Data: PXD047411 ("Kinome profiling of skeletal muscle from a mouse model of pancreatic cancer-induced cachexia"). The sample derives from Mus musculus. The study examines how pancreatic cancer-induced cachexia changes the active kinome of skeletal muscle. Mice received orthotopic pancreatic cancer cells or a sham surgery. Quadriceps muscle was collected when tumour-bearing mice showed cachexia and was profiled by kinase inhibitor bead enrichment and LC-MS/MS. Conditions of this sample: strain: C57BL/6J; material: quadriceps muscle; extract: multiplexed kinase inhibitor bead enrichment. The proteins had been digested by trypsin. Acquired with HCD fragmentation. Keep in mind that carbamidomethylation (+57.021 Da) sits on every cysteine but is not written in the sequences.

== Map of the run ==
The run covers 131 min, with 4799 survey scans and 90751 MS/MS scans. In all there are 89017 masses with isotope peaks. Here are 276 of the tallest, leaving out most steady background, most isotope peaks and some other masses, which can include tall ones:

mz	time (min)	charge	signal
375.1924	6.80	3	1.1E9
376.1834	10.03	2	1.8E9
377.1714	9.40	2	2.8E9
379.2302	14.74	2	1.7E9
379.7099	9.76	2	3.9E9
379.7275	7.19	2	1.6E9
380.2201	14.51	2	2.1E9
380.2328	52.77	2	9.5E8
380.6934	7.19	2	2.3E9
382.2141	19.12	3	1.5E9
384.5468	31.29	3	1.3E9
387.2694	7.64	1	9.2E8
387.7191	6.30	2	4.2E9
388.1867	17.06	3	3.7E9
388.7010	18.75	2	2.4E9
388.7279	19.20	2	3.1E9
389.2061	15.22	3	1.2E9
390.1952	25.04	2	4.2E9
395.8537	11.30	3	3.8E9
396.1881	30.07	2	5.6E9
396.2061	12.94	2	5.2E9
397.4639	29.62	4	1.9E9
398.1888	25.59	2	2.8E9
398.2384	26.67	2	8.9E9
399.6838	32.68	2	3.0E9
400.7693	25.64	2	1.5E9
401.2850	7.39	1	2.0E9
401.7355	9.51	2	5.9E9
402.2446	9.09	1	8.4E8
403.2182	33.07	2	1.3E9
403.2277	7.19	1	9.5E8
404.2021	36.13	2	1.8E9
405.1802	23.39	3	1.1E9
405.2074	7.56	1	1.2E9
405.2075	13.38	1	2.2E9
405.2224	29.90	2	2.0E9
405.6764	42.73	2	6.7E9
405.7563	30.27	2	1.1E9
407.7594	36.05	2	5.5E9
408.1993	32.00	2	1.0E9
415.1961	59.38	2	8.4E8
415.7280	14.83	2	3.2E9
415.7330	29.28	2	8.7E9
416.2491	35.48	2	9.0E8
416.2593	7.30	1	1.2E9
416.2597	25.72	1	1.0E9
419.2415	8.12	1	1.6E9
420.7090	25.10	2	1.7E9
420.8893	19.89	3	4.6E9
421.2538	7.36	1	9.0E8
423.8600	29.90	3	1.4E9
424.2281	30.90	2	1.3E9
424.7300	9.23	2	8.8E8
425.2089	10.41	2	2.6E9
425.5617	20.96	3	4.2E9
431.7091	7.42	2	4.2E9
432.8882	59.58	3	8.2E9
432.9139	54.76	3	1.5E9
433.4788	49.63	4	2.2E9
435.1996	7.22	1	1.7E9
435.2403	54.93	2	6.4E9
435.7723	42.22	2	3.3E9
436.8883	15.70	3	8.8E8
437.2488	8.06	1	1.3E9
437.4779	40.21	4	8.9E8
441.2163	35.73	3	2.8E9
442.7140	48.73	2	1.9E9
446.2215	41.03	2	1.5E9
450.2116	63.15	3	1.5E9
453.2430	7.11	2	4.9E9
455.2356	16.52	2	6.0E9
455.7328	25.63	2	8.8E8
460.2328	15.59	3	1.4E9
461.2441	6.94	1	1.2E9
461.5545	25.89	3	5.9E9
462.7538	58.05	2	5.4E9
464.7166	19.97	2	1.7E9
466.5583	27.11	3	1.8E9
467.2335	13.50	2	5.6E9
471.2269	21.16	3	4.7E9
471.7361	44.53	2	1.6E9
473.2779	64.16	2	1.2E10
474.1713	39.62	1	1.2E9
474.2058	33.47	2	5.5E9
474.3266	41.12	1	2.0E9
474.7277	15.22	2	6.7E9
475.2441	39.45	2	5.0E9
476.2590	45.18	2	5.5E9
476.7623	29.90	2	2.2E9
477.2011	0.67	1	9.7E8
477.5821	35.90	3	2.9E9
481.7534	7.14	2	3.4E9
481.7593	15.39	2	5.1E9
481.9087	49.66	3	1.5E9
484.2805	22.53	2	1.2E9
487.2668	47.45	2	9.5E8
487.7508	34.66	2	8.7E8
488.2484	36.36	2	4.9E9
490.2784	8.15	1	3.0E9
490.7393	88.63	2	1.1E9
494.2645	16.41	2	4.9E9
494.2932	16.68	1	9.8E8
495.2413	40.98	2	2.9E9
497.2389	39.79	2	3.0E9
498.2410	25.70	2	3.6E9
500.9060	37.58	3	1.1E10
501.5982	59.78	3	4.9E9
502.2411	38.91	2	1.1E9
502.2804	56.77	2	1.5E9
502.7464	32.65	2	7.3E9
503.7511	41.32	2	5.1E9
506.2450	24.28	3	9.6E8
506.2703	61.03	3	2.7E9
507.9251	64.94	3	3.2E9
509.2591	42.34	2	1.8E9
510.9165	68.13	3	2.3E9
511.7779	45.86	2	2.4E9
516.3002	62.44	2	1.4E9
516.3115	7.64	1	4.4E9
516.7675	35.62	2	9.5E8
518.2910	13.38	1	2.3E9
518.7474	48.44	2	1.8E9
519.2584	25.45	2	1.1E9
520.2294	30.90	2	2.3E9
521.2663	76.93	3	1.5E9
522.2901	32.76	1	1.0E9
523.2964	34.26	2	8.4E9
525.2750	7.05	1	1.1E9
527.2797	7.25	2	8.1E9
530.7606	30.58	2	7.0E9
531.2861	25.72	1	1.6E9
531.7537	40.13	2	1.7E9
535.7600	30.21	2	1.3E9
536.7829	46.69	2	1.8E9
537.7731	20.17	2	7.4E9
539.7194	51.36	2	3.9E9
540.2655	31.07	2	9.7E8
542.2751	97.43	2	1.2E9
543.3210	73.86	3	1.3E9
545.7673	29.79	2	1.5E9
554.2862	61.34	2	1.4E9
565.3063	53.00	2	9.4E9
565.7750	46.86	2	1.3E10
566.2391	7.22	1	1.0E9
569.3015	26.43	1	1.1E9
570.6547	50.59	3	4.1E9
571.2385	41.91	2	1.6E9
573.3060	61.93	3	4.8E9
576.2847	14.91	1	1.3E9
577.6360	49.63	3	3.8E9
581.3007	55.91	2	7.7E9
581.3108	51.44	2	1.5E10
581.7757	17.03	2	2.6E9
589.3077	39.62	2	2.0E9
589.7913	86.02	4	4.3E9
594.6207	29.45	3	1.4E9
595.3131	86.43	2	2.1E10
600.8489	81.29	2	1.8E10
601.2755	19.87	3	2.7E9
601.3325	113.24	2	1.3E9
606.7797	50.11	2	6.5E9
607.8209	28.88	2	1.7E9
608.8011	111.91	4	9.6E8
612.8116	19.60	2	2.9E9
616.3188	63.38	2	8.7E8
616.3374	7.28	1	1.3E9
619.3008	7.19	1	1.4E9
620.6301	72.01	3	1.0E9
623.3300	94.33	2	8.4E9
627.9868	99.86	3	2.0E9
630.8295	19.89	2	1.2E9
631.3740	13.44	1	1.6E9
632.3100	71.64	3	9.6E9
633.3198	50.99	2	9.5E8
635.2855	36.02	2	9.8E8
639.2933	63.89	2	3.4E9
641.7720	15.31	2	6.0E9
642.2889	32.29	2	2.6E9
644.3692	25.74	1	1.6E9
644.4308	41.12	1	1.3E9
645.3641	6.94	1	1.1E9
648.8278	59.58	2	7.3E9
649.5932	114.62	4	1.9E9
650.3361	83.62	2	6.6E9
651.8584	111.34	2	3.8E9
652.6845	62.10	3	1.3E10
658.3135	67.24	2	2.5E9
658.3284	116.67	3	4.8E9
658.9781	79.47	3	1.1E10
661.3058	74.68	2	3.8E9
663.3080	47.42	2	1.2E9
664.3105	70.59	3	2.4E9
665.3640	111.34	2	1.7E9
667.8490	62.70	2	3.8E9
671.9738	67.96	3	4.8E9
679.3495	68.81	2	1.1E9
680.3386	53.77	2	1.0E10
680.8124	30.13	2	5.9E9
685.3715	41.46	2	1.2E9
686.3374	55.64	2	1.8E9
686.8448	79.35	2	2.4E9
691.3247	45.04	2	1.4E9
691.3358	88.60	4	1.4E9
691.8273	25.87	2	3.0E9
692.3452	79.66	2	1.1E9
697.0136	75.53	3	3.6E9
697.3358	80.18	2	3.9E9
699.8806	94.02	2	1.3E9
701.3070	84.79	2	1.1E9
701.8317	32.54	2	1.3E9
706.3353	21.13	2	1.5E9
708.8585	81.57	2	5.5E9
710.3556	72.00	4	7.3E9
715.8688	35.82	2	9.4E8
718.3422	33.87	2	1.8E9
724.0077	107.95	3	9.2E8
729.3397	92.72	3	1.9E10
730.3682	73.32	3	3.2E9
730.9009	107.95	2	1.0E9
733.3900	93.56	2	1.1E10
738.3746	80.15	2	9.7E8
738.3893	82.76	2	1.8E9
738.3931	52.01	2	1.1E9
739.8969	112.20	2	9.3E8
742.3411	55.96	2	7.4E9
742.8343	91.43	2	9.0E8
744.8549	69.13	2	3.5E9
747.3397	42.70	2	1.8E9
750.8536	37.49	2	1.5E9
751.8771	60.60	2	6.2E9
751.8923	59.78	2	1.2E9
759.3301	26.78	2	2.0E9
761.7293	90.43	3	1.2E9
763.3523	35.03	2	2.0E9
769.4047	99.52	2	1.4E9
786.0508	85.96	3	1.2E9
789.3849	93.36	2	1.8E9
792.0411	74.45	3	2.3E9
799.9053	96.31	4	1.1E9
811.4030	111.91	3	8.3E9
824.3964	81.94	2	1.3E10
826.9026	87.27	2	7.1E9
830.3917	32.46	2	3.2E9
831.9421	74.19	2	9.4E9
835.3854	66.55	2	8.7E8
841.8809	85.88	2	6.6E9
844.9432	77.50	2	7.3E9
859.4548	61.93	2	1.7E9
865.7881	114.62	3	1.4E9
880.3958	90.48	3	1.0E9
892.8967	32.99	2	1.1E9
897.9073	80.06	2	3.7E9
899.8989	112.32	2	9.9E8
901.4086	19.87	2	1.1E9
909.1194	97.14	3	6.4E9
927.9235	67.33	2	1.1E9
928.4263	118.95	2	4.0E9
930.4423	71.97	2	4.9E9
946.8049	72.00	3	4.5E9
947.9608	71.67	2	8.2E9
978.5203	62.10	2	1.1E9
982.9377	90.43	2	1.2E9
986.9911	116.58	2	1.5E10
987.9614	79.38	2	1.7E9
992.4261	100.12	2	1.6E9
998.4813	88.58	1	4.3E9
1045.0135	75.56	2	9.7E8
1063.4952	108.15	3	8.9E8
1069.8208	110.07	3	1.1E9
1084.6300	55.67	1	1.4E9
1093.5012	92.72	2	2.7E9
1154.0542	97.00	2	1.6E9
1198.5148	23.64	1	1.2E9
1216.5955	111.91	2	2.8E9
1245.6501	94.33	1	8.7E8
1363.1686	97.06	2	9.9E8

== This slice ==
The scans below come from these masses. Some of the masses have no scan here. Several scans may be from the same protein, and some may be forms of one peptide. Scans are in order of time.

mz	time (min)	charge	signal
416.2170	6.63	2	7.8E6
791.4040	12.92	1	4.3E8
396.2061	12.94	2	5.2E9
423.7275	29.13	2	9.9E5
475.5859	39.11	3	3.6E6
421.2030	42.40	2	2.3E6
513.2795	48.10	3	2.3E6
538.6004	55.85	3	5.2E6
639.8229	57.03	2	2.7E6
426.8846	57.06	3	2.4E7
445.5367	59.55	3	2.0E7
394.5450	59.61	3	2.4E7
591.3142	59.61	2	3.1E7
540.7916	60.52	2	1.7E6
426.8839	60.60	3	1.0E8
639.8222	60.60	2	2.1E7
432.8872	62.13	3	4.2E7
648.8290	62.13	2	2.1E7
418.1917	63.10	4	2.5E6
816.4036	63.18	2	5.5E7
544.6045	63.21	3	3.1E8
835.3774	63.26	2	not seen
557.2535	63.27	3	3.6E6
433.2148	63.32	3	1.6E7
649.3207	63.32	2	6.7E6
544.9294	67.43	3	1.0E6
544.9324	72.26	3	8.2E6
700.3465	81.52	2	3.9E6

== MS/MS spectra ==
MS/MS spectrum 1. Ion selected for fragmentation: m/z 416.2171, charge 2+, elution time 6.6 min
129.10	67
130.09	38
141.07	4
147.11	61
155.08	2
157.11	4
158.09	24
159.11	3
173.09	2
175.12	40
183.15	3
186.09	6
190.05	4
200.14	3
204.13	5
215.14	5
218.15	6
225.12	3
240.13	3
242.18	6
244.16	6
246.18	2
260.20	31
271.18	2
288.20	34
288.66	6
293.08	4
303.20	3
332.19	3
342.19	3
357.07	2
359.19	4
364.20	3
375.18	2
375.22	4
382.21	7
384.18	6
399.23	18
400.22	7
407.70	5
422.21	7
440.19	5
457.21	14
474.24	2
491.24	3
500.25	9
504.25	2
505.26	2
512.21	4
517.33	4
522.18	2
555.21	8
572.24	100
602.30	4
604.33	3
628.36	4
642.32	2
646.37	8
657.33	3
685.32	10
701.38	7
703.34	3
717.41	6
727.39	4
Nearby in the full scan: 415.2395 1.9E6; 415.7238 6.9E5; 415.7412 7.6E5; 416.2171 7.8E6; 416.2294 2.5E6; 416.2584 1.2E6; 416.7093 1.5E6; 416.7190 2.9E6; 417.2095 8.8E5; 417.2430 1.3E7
Top hit: RGQDDLK, probability 0.90
Assigned peaks: 129.10: y1-H2O, 130.09: y1-NH3, 147.11: y1, 158.09: int GQ-CO, 186.09: int GQ, 242.18: y2-H2O, 260.20: y2, 342.19: b3, 375.22: y3, 407.70: p-NH3++, 440.19: b4-NH3, 457.21: b4, 555.21: b5-NH3, 572.24: b5, 657.33: a6, 685.32: b6

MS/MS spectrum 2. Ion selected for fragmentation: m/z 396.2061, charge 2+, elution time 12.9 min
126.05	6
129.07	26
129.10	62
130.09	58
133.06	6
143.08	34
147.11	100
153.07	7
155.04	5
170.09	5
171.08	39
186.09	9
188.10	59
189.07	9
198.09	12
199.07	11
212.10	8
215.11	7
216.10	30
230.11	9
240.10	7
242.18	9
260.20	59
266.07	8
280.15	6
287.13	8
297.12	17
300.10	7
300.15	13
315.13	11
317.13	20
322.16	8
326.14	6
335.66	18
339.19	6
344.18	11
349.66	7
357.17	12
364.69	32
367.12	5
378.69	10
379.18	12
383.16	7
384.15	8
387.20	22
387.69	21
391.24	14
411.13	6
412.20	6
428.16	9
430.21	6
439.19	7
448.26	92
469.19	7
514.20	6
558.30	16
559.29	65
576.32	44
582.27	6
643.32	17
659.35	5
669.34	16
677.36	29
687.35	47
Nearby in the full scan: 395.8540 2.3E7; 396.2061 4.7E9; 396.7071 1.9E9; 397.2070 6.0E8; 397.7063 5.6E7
Top hit: NTQGMLK, probability 0.99
Assigned peaks: 129.10: y1-H2O, 130.09: y1-NH3, 147.11: y1, 186.09: int QG, 188.10: a2, 189.07: int GM, 198.09: b2-H2O, 199.07: b2-NH3, 212.10: int TQ-H2O, 216.10: b2, 230.11: int TQ, 242.18: y2-H2O, 260.20: y2, 280.15: y5-NH3++, 287.13: int TQG, 317.13: int QGM, 326.14: b3-H2O, 339.19: y6++, 383.16: b4-H2O, 384.15: b4-NH3, 387.20: p-H2O++, 387.69: p-NH3++, 391.24: y3, 430.21: int QGML, 448.26: y4, 514.20: b5-H2O, 559.29: y5-NH3, 576.32: y5, 659.35: y6-H2O, 677.36: y6

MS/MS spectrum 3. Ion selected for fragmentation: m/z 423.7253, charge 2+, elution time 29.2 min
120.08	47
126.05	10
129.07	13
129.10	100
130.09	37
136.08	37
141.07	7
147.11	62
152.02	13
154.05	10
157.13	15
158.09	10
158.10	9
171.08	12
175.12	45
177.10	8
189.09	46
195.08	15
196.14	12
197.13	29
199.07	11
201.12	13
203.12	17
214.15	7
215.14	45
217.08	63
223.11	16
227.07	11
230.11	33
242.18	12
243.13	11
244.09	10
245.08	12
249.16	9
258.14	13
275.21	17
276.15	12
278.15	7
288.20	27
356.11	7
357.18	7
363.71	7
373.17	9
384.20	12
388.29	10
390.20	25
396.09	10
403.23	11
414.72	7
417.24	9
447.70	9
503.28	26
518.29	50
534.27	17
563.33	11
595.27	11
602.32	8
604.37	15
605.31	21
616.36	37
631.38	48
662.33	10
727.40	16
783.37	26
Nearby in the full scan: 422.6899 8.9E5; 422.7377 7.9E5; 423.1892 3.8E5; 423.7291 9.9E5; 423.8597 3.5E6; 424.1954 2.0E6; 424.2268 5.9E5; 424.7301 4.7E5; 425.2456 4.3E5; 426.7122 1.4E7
Top hit: QLAMVER, probability 0.75
Assigned peaks: 158.09: y1-NH3, 175.12: y1, 214.15: a2, 403.23: y3, 414.72: p-H2O++, 534.27: y4, 605.31: y5

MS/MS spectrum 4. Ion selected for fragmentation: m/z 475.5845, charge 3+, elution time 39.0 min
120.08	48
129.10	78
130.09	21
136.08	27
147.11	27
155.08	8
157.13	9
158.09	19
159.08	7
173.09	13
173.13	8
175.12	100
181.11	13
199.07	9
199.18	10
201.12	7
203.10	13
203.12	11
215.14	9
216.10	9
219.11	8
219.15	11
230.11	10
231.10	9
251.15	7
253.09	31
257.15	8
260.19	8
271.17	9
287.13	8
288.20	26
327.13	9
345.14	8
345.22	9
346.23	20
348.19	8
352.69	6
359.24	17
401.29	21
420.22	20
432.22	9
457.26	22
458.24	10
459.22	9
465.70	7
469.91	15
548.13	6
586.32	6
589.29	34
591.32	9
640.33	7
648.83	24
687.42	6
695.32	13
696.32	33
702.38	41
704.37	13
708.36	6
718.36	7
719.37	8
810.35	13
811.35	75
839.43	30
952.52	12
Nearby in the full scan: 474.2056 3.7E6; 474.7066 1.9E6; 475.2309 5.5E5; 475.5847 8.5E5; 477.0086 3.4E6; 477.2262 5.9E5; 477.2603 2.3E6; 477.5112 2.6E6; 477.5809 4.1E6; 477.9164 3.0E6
Top hit: KDTQLHLDDALR, probability 0.99
Assigned peaks: 158.09: y1-NH3, 173.09: b3++, 175.12: y1, 271.17: y2-NH3, 288.20: y2, 327.13: int DTQ-H2O, 345.14: int DTQ, 359.24: y3, 420.22: y7++, 469.91: p-NH3+++, 586.32: b5, 589.29: y5, 591.32: y10++, 648.83: y11++, 702.38: y6, 839.43: y7, 952.52: y8

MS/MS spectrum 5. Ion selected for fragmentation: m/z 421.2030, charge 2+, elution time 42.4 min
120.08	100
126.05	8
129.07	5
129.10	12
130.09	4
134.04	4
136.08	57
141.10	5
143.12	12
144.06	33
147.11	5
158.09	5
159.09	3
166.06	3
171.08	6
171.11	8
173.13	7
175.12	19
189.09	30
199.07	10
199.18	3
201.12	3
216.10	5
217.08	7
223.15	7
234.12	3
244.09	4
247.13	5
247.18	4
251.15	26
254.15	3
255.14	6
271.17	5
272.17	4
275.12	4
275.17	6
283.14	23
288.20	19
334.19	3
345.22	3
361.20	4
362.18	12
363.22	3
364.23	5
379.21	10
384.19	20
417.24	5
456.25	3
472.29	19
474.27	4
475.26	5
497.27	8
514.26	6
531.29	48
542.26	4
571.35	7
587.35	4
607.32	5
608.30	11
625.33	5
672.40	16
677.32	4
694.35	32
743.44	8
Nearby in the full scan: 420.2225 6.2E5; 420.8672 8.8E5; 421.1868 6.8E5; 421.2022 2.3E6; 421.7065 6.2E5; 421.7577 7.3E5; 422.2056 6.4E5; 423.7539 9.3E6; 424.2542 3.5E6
Top hit: DTQLHLD, probability 0.90
Assigned peaks: 134.04: y1, 189.09: a2, 199.07: b2-H2O, 217.08: b2, 247.13: y2, 384.19: y3, 497.27: y4, 607.32: y5-H2O, 608.30: y5-NH3, 625.33: y5

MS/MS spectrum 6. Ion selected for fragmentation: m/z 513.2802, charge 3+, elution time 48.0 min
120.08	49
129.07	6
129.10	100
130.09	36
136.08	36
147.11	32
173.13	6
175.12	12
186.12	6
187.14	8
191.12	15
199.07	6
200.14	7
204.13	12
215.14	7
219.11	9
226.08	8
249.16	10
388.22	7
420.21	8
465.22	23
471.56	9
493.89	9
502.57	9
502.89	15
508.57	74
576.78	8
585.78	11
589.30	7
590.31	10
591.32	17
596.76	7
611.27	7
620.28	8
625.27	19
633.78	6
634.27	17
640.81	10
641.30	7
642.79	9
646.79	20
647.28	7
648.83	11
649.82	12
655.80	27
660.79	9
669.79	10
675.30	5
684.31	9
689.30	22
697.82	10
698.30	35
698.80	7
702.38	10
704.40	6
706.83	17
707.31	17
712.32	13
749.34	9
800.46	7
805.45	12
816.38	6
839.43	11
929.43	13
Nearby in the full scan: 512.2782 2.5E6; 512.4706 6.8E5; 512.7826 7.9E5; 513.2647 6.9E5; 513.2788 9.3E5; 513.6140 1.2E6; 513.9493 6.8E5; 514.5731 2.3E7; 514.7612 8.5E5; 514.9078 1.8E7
Compared with scan 4, this peptide measures about 113.09 Da heavier. The peaks in common include that scan's y1, y5, y6, y7, y10++ and y11++.
Top hit: LKDTQLHLDDALR, probability 0.90
Assigned peaks: 175.12: y1, 589.30: y5, 590.31: b10++, 591.32: y10++, 648.83: y11++, 702.38: y6, 839.43: y7

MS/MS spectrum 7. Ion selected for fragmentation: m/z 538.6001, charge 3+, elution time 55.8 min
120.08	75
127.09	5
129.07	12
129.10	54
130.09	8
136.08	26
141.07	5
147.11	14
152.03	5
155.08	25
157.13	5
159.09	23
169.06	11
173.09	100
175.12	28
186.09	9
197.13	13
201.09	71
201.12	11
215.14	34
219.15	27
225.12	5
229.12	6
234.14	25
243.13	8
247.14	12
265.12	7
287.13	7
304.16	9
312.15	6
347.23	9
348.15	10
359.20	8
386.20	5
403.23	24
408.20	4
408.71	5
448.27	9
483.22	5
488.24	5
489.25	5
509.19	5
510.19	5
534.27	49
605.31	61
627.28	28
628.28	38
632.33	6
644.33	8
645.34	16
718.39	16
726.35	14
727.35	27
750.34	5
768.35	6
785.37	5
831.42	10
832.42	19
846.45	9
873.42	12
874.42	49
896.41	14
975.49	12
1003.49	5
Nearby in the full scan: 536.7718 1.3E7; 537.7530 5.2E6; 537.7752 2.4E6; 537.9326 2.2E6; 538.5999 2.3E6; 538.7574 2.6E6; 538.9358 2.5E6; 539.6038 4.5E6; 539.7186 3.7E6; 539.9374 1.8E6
Top hit: GQDD(-h2o)LKEQLAMVER, probability 0.45 or GQD(-h2o)DLKEQLAMVER, probability 0.40
Same sequence; the site is what is uncertain.
Assigned peaks (best match): 169.06: b2-NH3, 175.12: y1, 186.09: b2, 287.13: y2-NH3, 304.16: y2, 386.20: y3-NH3, 403.23: y3, 488.24: y8++, 534.27: y4, 605.31: y5, 718.39: y6, 750.34: b7-H2O, 768.35: b7, 846.45: y7, 896.41: b8, 975.49: y8

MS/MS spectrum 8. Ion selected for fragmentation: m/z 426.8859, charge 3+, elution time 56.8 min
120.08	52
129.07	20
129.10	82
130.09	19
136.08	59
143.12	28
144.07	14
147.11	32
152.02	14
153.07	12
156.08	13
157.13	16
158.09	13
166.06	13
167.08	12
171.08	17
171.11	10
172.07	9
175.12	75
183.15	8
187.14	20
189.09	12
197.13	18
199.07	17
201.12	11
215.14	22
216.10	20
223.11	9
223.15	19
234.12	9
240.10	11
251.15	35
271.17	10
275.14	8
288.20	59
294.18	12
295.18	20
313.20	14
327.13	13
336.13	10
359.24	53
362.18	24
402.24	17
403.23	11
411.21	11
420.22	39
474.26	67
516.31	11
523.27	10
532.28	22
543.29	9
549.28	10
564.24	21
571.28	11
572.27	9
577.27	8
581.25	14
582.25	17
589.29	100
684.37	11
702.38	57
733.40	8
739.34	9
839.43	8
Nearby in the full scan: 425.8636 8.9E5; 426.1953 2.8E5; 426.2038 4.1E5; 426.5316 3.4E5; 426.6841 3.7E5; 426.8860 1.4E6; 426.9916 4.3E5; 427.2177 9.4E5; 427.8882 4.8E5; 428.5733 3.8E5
Against scan 4, the neutral mass is about 146.10 Da lighter. The peaks in common include scan 4's y1, y2, y3, y5, y6, y7 and y7++.
Top hit: D(-h2o)TQLHLDDALR, probability 0.55 or DT(-h2o)QLHLDDALR, probability 0.30
Same sequence; the site is what is uncertain.
Assigned peaks (best match): 158.09: y1-NH3, 171.08: a2, 175.12: y1, 199.07: b2, 223.15: int LH-CO, 251.15: int LH, 271.17: y2-NH3, 288.20: y2, 327.13: b3, 359.24: y3, 411.21: y7-H2O++, 420.22: y7++, 474.26: y4, 532.28: y9-NH3++, 549.28: a5, 571.28: y5-H2O, 572.27: y5-NH3, 577.27: b5, 589.29: y5, 684.37: y6-H2O, 702.38: y6, 839.43: y7

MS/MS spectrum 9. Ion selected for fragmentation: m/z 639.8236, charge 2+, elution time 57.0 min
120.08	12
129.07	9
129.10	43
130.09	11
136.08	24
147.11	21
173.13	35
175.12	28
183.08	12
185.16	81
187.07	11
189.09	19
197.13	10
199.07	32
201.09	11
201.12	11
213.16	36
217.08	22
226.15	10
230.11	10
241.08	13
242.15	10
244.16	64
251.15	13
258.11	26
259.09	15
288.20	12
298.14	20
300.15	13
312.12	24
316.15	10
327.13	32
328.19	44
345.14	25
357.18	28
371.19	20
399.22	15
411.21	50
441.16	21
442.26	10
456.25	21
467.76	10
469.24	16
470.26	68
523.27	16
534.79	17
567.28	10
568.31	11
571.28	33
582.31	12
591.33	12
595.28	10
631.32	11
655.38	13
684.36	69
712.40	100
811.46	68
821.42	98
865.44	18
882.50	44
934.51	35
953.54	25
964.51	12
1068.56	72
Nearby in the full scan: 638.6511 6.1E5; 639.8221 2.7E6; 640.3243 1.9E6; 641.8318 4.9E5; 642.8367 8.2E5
Against scan 5, the neutral mass is about 437.24 Da heavier. Shared peaks include that scan's b2. Shifted by that mass: that scan's y1 to 571.28 (y5 here), y2 to 684.36 (y6 here), y3 to 821.42 (y7 here), y4 to 934.51 (y8 here).
Top hit: DTQLHLDD(-h2o)ALR, probability 0.85
Assigned peaks: 175.12: y1, 189.09: a2, 199.07: b2-H2O, 217.08: b2, 288.20: y2, 327.13: b3-H2O, 345.14: b3, 411.21: y7++, 456.25: y4, 467.76: y8++, 523.27: y9-NH3++, 567.28: a5, 571.28: y5, 582.31: y10++, 595.28: b5, 631.32: p-NH3++, 684.36: y6, 821.42: y7, 934.51: y8

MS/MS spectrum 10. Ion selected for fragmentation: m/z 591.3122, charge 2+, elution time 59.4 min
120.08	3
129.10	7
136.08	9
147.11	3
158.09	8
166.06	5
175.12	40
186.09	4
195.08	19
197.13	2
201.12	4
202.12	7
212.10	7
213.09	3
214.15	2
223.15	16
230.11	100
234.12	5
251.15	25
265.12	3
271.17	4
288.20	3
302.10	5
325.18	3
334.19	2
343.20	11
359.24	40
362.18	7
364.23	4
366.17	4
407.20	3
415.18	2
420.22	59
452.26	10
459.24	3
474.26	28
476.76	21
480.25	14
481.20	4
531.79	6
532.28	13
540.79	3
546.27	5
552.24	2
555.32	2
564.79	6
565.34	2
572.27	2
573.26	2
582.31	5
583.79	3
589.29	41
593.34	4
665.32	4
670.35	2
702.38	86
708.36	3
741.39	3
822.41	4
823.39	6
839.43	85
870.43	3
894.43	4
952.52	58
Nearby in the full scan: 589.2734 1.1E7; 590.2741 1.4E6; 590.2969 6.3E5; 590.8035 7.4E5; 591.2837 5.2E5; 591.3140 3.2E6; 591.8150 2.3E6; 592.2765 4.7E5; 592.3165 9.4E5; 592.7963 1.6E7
Relative to scan 4, this peptide measures about 243.12 Da lighter. The peaks in common include scan 4's y1, y2, y3, y5, y6, y7, y7++ and y8. Moved by the same mass: scan 4's b5 to 343.20 (b3 here).
Top hit: TQLHLDDALR, probability 0.99
Assigned peaks: 158.09: y1-NH3, 175.12: y1, 202.12: a2, 212.10: b2-H2O, 213.09: b2-NH3, 223.15: int LH-CO, 230.11: b2, 251.15: int LH, 271.17: y2-NH3, 288.20: y2, 302.10: int DDA, 325.18: b3-H2O, 343.20: b3, 359.24: y3, 364.23: int LHL, 366.17: int HLD, 415.18: int LDDA, 420.22: y7++, 452.26: a4, 474.26: y4, 476.76: y8++, 480.25: b4, 481.20: int HLDD, 531.79: y9-H2O++, 532.28: y9-NH3++, 540.79: y9++, 565.34: a5, 582.31: p-H2O++, 589.29: y5, 593.34: b5, 702.38: y6, 708.36: b6, 822.41: y7-NH3, 823.39: b7, 839.43: y7, 894.43: b8, 952.52: y8

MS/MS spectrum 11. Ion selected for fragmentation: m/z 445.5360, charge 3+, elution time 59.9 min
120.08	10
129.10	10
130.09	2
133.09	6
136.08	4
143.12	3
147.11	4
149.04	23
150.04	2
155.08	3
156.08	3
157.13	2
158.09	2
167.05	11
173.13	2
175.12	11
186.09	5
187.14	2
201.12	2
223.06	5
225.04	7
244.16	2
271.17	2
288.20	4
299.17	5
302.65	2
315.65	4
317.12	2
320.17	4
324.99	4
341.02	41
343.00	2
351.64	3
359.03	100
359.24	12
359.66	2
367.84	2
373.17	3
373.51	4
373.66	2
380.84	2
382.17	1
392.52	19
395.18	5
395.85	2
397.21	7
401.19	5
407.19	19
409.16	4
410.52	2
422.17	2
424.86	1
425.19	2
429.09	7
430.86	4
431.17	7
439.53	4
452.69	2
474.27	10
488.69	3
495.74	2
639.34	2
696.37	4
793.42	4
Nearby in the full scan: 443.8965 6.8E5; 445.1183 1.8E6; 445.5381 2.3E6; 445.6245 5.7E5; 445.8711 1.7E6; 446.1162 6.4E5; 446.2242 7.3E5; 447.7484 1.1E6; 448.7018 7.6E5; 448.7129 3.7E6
Top hit: no confident match

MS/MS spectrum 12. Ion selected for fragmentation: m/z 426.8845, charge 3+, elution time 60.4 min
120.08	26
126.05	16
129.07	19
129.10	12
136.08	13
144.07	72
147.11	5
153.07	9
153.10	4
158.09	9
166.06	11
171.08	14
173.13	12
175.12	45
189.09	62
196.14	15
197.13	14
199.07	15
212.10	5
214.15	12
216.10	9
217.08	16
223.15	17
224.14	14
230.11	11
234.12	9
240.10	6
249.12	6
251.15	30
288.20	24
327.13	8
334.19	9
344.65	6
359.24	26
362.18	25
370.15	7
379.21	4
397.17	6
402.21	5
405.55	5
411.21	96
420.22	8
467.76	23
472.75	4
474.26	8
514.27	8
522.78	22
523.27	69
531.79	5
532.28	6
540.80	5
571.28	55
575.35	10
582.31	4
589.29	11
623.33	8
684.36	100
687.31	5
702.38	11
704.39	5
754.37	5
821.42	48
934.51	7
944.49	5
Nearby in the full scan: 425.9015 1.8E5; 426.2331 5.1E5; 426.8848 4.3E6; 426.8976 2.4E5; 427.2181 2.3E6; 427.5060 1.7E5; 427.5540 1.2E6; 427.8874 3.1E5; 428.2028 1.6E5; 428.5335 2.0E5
Top hit: no peptide assigned

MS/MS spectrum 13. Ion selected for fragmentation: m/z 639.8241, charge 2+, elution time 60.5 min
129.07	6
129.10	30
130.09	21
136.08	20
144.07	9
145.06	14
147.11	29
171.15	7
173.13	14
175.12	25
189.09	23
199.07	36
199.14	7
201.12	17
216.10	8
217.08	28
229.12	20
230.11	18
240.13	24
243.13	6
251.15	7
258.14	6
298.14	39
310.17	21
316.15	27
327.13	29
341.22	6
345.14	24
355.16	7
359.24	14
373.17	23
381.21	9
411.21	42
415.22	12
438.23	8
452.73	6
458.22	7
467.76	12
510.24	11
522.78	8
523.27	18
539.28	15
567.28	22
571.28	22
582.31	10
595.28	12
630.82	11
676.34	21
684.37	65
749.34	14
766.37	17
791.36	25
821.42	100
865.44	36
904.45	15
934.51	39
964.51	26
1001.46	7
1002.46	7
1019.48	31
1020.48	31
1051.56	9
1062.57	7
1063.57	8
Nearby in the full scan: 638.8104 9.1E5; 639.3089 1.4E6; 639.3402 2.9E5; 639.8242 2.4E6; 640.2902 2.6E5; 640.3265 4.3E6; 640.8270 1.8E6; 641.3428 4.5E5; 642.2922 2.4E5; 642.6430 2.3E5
Top hit: DTQLHLDD(-h2o)ALR, probability 0.45 or DTQLHLD(-h2o)DALR, probability 0.40
Same sequence; the site is what is uncertain.
Assigned peaks (best match): 175.12: y1, 189.09: a2, 199.07: b2-H2O, 201.12: int LD-CO, 217.08: b2, 229.12: int LD, 230.11: int TQ, 251.15: int LH, 327.13: b3-H2O, 345.14: b3, 359.24: y3, 411.21: y7++, 458.22: b4, 467.76: y8++, 522.78: y9-H2O++, 523.27: y9-NH3++, 571.28: y5, 582.31: y10++, 595.28: b5, 630.82: p-H2O++, 684.37: y6, 821.42: y7, 934.51: y8, 1062.57: y9, 1063.57: y9 M+1

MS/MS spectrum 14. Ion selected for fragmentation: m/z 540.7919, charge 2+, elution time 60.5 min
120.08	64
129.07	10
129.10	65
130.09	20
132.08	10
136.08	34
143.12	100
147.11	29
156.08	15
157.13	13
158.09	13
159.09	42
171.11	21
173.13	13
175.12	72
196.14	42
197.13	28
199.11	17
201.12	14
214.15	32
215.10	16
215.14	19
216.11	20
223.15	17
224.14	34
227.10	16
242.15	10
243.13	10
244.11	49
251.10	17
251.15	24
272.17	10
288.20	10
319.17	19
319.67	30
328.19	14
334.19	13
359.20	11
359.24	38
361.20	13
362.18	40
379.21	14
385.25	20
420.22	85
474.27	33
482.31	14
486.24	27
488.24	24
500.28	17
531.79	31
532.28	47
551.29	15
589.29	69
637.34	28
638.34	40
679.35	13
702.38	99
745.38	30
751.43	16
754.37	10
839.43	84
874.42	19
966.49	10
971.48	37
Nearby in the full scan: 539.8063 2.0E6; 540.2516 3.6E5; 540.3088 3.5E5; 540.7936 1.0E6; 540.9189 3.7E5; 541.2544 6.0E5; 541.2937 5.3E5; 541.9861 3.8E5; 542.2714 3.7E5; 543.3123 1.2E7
Against scan 10, the neutral mass is about 101.04 Da lighter. Recurring here: that scan's y1, y2, y3, y4, y5, y6, y7 and y7++. Moved by the same mass: that scan's b3 to 242.15 (b2 here), b4 to 379.21 (b3 here).
Top hit: QLHLDDALR, probability 0.99
Assigned peaks: 158.09: y1-NH3, 175.12: y1, 214.15: a2, 224.14: b2-H2O, 242.15: b2, 288.20: y2, 359.24: y3, 361.20: b3-H2O, 362.18: b3-NH3, 379.21: b3, 420.22: y7++, 474.27: y4, 531.79: p-H2O++, 532.28: p-NH3++, 589.29: y5, 702.38: y6, 839.43: y7

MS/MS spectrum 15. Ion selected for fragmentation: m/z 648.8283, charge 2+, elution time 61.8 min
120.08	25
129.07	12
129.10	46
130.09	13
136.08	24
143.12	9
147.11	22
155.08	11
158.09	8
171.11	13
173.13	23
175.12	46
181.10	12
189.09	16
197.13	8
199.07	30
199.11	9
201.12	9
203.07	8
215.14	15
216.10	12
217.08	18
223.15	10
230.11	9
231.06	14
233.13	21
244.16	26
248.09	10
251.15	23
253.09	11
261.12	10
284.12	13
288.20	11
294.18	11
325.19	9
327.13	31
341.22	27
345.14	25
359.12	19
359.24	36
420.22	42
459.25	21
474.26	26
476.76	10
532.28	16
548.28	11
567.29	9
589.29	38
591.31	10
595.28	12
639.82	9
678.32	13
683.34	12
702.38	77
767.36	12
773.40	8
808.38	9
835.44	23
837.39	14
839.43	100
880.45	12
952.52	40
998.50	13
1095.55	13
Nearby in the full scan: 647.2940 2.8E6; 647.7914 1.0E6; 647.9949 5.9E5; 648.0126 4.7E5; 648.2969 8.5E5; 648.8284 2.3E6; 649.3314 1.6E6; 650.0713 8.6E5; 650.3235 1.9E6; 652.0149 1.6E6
Compared with scan 9, the neutral mass is about 18.01 Da heavier. Shared peaks include scan 9's b2, b3, b5, y1 and y2. Moved by the same mass, divided by the ion's charge: that scan's y4 to 474.26, y5 to 589.29, y6 to 702.38, y7 to 839.43, y7++ to 420.22.
Top hit: DTQLHLDDALR, probability 0.99
Assigned peaks: 158.09: y1-NH3, 175.12: y1, 189.09: a2, 199.07: b2-H2O, 203.07: int DD-CO, 217.08: b2, 223.15: int LH-CO, 230.11: int TQ, 231.06: int DD, 251.15: int LH, 288.20: y2, 327.13: b3-H2O, 345.14: b3, 359.24: y3, 420.22: y7++, 474.26: y4, 476.76: y8++, 532.28: y9-NH3++, 567.29: a5, 589.29: y5, 591.31: y10++, 595.28: b5, 639.82: p-H2O++, 702.38: y6, 839.43: y7, 952.52: y8

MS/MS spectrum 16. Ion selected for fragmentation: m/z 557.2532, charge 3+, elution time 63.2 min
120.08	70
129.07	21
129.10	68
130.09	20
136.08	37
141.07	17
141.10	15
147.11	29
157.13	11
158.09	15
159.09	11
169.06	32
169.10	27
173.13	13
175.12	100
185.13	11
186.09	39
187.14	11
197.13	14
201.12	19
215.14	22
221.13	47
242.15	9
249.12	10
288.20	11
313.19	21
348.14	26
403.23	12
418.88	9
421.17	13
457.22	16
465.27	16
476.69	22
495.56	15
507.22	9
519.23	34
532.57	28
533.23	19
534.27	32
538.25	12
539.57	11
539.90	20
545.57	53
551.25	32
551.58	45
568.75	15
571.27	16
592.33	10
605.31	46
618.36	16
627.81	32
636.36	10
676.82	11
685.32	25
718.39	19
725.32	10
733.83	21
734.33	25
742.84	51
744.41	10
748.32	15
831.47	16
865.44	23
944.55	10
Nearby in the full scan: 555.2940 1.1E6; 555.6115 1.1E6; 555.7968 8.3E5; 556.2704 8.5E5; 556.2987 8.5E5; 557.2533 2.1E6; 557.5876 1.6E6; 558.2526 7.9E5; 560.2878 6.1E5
Top hit: GQDDLKEQLAMVER with a calcium ion in place of two protons (+37.947 Da) (unlocalised), probability 0.90
Assigned peaks: 157.13: int LA-CO, 158.09: a2, 169.06: b2-NH3, 175.12: y1, 185.13: int LA, 186.09: b2, 242.15: int QL, 313.19: int QLA, 403.23: y3, 457.22: y11+++, 476.69: b8++, 495.56: y12+++, 507.22: y8++, 533.23: b9++, 534.27: y4, 538.25: y13+++, 551.25: p-H2O+++, 551.58: p-NH3+++, 568.75: b10++, 571.27: y9++, 605.31: y5, 627.81: y10++, 676.82: y11-NH3++, 685.32: y11++, 718.39: y6, 733.83: y12-H2O++, 734.33: y12-NH3++, 742.84: y12++, 748.32: b13++

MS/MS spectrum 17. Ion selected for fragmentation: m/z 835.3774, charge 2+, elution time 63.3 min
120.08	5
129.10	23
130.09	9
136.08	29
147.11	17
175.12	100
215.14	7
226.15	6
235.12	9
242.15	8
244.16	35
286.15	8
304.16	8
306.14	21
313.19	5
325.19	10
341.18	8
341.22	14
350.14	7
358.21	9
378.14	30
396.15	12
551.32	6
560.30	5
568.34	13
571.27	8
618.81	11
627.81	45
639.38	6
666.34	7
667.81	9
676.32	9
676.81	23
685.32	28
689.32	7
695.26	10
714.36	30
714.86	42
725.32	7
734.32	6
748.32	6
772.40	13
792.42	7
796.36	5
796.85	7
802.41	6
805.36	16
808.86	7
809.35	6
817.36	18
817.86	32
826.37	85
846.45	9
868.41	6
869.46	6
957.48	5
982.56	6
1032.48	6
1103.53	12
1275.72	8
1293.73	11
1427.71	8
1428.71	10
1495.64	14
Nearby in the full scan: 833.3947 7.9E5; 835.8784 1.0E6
Top hit: no reliable match

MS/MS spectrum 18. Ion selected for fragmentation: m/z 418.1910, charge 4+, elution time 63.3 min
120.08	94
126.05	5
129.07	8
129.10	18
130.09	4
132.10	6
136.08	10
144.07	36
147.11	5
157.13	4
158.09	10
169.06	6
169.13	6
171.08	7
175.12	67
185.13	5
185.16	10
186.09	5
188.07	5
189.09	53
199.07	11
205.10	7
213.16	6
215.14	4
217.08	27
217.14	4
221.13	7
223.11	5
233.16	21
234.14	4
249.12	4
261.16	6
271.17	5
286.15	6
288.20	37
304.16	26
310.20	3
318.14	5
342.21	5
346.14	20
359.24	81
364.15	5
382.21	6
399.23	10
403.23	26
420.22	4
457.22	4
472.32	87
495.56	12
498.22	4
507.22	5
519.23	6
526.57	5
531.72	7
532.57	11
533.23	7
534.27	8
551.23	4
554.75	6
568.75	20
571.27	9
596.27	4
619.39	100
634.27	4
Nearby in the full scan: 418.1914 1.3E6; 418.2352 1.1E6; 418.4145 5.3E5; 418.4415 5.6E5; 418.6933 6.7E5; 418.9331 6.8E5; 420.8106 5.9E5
The same neutral mass as scan 16, in a different charge state and at about the same time. The peaks in common include scan 16's b10++, y1, y3, y4, y8++, y9++, y11+++ and y12+++.
Top hit: GQDDLKEQLAMVER and a calcium ion in place of two protons (+37.947 Da), position not fixed by the fragments, probability 0.90
Assigned peaks: 158.09: a2, 169.06: b2-NH3, 175.12: y1, 186.09: b2, 286.15: y2-H2O, 304.16: y2, 403.23: y3, 457.22: y11+++, 495.56: y12+++, 498.22: y8-H2O++, 507.22: y8++, 533.23: b9++, 534.27: y4, 568.75: b10++, 571.27: y9++, 634.27: b11++

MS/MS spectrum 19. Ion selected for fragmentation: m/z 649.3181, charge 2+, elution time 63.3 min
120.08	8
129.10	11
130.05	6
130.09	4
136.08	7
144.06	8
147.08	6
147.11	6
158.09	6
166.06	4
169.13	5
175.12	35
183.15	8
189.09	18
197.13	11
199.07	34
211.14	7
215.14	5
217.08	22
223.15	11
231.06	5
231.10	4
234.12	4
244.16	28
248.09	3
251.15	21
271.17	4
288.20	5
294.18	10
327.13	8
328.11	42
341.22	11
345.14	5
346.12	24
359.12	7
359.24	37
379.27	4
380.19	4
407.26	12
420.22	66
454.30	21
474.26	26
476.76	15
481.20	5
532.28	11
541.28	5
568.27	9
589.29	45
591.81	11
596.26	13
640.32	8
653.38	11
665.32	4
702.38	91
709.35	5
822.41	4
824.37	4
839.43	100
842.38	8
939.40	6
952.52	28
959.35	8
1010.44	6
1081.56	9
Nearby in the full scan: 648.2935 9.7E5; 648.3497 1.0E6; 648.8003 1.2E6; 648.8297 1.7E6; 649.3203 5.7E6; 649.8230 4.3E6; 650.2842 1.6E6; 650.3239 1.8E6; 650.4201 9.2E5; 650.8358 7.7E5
Against scan 15, the neutral mass is about 0.98 Da heavier. Recurring here: scan 15's y3, y4, y5, y6, y7, y7++, y8 and y8++. Shifted by that mass, divided by the ion's charge: that scan's b3 to 346.12, b5 to 596.26, y10++ to 591.81.
Top hit: DTQ(deam)LHLDDALR, probability 0.99
Assigned peaks: 158.09: y1-NH3, 175.12: y1, 189.09: a2, 199.07: b2-H2O, 217.08: b2, 223.15: int LH-CO, 231.06: int DD, 231.10: int TQ(deam), 251.15: int LH, 271.17: y2-NH3, 288.20: y2, 328.11: b3-H2O, 346.12: b3, 359.24: y3, 380.19: int Q(deam)LH, 420.22: y7++, 474.26: y4, 476.76: y8++, 481.20: int HLDD, 532.28: y9-H2O++, 541.28: y9++, 568.27: a5, 589.29: y5, 591.81: y10++, 596.26: b5, 640.32: p-H2O++, 702.38: y6, 709.35: b6, 822.41: y7-NH3, 824.37: b7, 839.43: y7, 939.40: b8, 952.52: y8, 1010.44: b9, 1081.56: y9

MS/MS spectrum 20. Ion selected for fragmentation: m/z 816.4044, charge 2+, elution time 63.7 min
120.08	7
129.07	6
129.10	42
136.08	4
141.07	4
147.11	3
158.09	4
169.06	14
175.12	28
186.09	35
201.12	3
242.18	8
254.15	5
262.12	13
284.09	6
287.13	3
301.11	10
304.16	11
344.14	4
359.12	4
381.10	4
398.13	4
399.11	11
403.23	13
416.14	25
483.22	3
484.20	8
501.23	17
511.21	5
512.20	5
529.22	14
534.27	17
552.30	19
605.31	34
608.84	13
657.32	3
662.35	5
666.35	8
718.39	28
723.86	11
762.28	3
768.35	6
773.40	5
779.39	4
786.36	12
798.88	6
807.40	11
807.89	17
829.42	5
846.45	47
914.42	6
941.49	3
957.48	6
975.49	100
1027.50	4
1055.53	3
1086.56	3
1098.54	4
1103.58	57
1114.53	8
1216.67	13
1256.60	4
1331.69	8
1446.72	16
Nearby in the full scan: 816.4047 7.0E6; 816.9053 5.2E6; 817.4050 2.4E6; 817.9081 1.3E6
Relative to scan 18, the neutral mass is about 37.94 Da lighter. The peaks in common include that scan's b2, y1, y2, y3 and y4. Shifted by that mass, divided by the ion's charge: scan 18's y9++ to 552.30.
Top hit: GQDDLKEQLAMVER, probability 0.99
Assigned peaks: 158.09: a2, 169.06: b2-NH3, 175.12: y1, 186.09: b2, 242.18: int LK, 284.09: b3-NH3, 287.13: y2-NH3, 301.11: b3, 304.16: y2, 344.14: int DDL, 359.12: int QDD, 398.13: b4-H2O, 399.11: b4-NH3, 403.23: y3, 416.14: b4, 501.23: a5, 511.21: b5-H2O, 512.20: b5-NH3, 529.22: b5, 534.27: y4, 552.30: y9++, 605.31: y5, 608.84: y10++, 657.32: b6, 666.35: y11++, 718.39: y6, 723.86: y12++, 768.35: b7-H2O, 779.39: y13-NH3++, 786.36: b7, 807.40: p-H2O++, 807.89: p-NH3++, 829.42: y7-NH3, 846.45: y7, 914.42: b8, 957.48: y8-H2O, 975.49: y8, 1027.50: b9, 1086.56: y9-NH3, 1098.54: b10, 1103.58: y9, 1216.67: y10, 1331.69: y11, 1446.72: y12

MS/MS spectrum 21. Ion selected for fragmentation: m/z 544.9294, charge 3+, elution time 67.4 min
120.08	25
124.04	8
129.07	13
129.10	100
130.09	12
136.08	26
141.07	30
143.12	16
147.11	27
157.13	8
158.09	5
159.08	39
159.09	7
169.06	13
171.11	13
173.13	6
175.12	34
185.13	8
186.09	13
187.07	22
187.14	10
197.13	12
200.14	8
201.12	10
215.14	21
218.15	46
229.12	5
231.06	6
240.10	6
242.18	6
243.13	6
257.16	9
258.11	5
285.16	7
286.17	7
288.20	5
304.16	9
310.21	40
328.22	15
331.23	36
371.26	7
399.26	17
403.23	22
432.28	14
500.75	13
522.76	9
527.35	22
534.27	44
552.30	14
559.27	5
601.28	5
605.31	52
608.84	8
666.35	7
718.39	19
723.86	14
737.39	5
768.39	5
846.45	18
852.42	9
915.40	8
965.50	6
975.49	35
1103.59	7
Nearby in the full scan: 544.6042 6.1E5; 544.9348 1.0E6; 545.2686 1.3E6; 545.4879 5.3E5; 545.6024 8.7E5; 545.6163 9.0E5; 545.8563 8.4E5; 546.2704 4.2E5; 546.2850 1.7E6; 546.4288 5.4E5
Compared with scan 20, this peptide measures about 0.97 Da heavier. Recurring here: that scan's y6, y7, y8, y9, y9++, y10++, y11++ and y12++. Moved by the same mass: scan 20's b8 to 915.40.
Top hit: GQ(deam)DDLKEQLAMVER, probability 0.90 or GQDDLKEQLAMVER selected as M+1, probability 0.05
A deamidated peptide is hard to tell from a heavier isotope of the unmodified one.
Assigned peaks (best match): 158.09: y1-NH3, 159.08: a2, 169.06: b2-H2O, 175.12: y1, 187.07: b2, 304.16: y2, 403.23: y3, 534.27: y4, 552.30: y9++, 605.31: y5, 608.84: y10++, 666.35: y11++, 718.39: y6, 723.86: y12++, 846.45: y7, 915.40: b8, 975.49: y8, 1103.59: y9

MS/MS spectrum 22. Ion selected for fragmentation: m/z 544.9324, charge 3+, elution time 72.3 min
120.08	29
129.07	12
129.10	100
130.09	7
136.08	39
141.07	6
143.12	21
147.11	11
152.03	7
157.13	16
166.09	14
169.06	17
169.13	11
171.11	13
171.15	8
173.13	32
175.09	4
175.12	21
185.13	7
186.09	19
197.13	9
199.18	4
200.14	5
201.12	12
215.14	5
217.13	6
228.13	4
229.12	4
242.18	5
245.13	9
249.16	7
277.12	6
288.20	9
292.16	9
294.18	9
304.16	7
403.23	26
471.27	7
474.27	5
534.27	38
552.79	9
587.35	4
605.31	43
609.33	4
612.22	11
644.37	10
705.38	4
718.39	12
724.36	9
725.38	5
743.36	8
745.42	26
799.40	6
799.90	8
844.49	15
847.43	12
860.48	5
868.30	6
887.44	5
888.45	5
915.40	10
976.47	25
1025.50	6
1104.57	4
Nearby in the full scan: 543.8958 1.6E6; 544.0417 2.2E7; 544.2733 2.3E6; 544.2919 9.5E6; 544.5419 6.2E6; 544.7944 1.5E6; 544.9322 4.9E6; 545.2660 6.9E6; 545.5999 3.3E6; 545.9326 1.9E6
Same precursor as scan 21, but 5 min later. A modification may sit on another residue here, which would move the fragments between the two sites. Recurring here: scan 21's b8, y1, y2, y3, y4, y5 and y6.
Top hit: GQDDLKEQ(deam)LAMVER, probability 0.99
Assigned peaks: 169.06: b2-NH3, 175.12: y1, 186.09: b2, 304.16: y2, 403.23: y3, 534.27: y4, 552.79: y9++, 605.31: y5, 609.33: y10++, 718.39: y6, 724.36: y12++, 847.43: y7, 915.40: b8, 976.47: y8, 1104.57: y9

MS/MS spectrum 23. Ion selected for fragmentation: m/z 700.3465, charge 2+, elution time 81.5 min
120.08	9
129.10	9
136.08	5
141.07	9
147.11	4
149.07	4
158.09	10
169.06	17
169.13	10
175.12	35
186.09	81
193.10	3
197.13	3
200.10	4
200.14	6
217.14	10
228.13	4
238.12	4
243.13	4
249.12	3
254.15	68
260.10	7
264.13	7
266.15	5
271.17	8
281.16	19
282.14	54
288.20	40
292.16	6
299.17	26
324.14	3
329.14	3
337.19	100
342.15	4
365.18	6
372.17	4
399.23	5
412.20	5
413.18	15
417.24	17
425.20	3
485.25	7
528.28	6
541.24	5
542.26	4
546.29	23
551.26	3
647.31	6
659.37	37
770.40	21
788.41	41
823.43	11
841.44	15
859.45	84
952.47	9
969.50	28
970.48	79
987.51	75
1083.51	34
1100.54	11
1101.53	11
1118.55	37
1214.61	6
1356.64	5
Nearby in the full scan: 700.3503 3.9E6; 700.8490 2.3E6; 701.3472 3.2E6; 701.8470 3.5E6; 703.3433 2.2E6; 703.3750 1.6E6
Top hit: unknown

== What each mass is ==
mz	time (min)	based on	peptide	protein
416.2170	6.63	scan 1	RGQDDLK	Myh4
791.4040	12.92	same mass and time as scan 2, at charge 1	NTQGMLK	Myh4
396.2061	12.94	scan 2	NTQGMLK	Myh4
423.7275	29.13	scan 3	QLAMVER (uncertain)	Myh4 (or a close relative), if the peptide is right
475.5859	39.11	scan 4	KDTQLHLDDALR	Myh4 (or a close relative)
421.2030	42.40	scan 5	DTQLHLD	Myh4 (or a close relative)
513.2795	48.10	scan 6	LKDTQLHLDDALR	Myh4 (or a close relative)
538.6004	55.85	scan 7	GQDD(-h2o)LKEQLAMVER (site uncertain)	Myh4
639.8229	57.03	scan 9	DTQLHLDD(-h2o)ALR	Myh4 (or a close relative)
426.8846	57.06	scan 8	D(-h2o)TQLHLDDALR (site uncertain)	Myh4 (or a close relative)
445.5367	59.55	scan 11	not assigned	-
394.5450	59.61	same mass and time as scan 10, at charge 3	TQLHLDDALR	Myh4 (or a close relative)
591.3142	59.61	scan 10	TQLHLDDALR	Myh4 (or a close relative)
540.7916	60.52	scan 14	QLHLDDALR	Myh4 (or a close relative)
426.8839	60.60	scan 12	not assigned	-
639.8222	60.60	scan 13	DTQLHLDD(-h2o)ALR (site uncertain)	Myh4 (or a close relative)
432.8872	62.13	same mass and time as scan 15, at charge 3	DTQLHLDDALR	Myh4 (or a close relative)
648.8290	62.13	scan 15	DTQLHLDDALR	Myh4 (or a close relative)
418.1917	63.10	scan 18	GQDDLKEQLAMVER with a calcium ion in place of two protons (+37.947 Da); the site is not settled	Myh4
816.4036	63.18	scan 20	GQDDLKEQLAMVER	Myh4
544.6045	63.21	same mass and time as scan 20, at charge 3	GQDDLKEQLAMVER	Myh4
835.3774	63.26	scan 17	not assigned	-
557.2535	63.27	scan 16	GQDDLKEQLAMVER and a calcium ion in place of two protons (+37.947 Da), position not fixed by the fragments	Myh4
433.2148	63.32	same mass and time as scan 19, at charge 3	DTQ(deam)LHLDDALR	Myh4 (or a close relative)
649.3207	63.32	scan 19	DTQ(deam)LHLDDALR	Myh4 (or a close relative)
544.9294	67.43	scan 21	GQ(deam)DDLKEQLAMVER	Myh4
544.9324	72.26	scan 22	GQDDLKEQ(deam)LAMVER	Myh4
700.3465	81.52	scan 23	not assigned	-

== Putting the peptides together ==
- Scans 1, 2, 4, 5, 6, 7, 8, 9, 10, 13, 14, 15, 16, 18, 19, 20, 21 and 22: 9 peptides of Myosin-4 (Myh4, Q5SX39). These scans cover residues 1649-1680 of its 1939 residues. 6 of the peptides could also come from a close relative. Scan 3 may belong here too.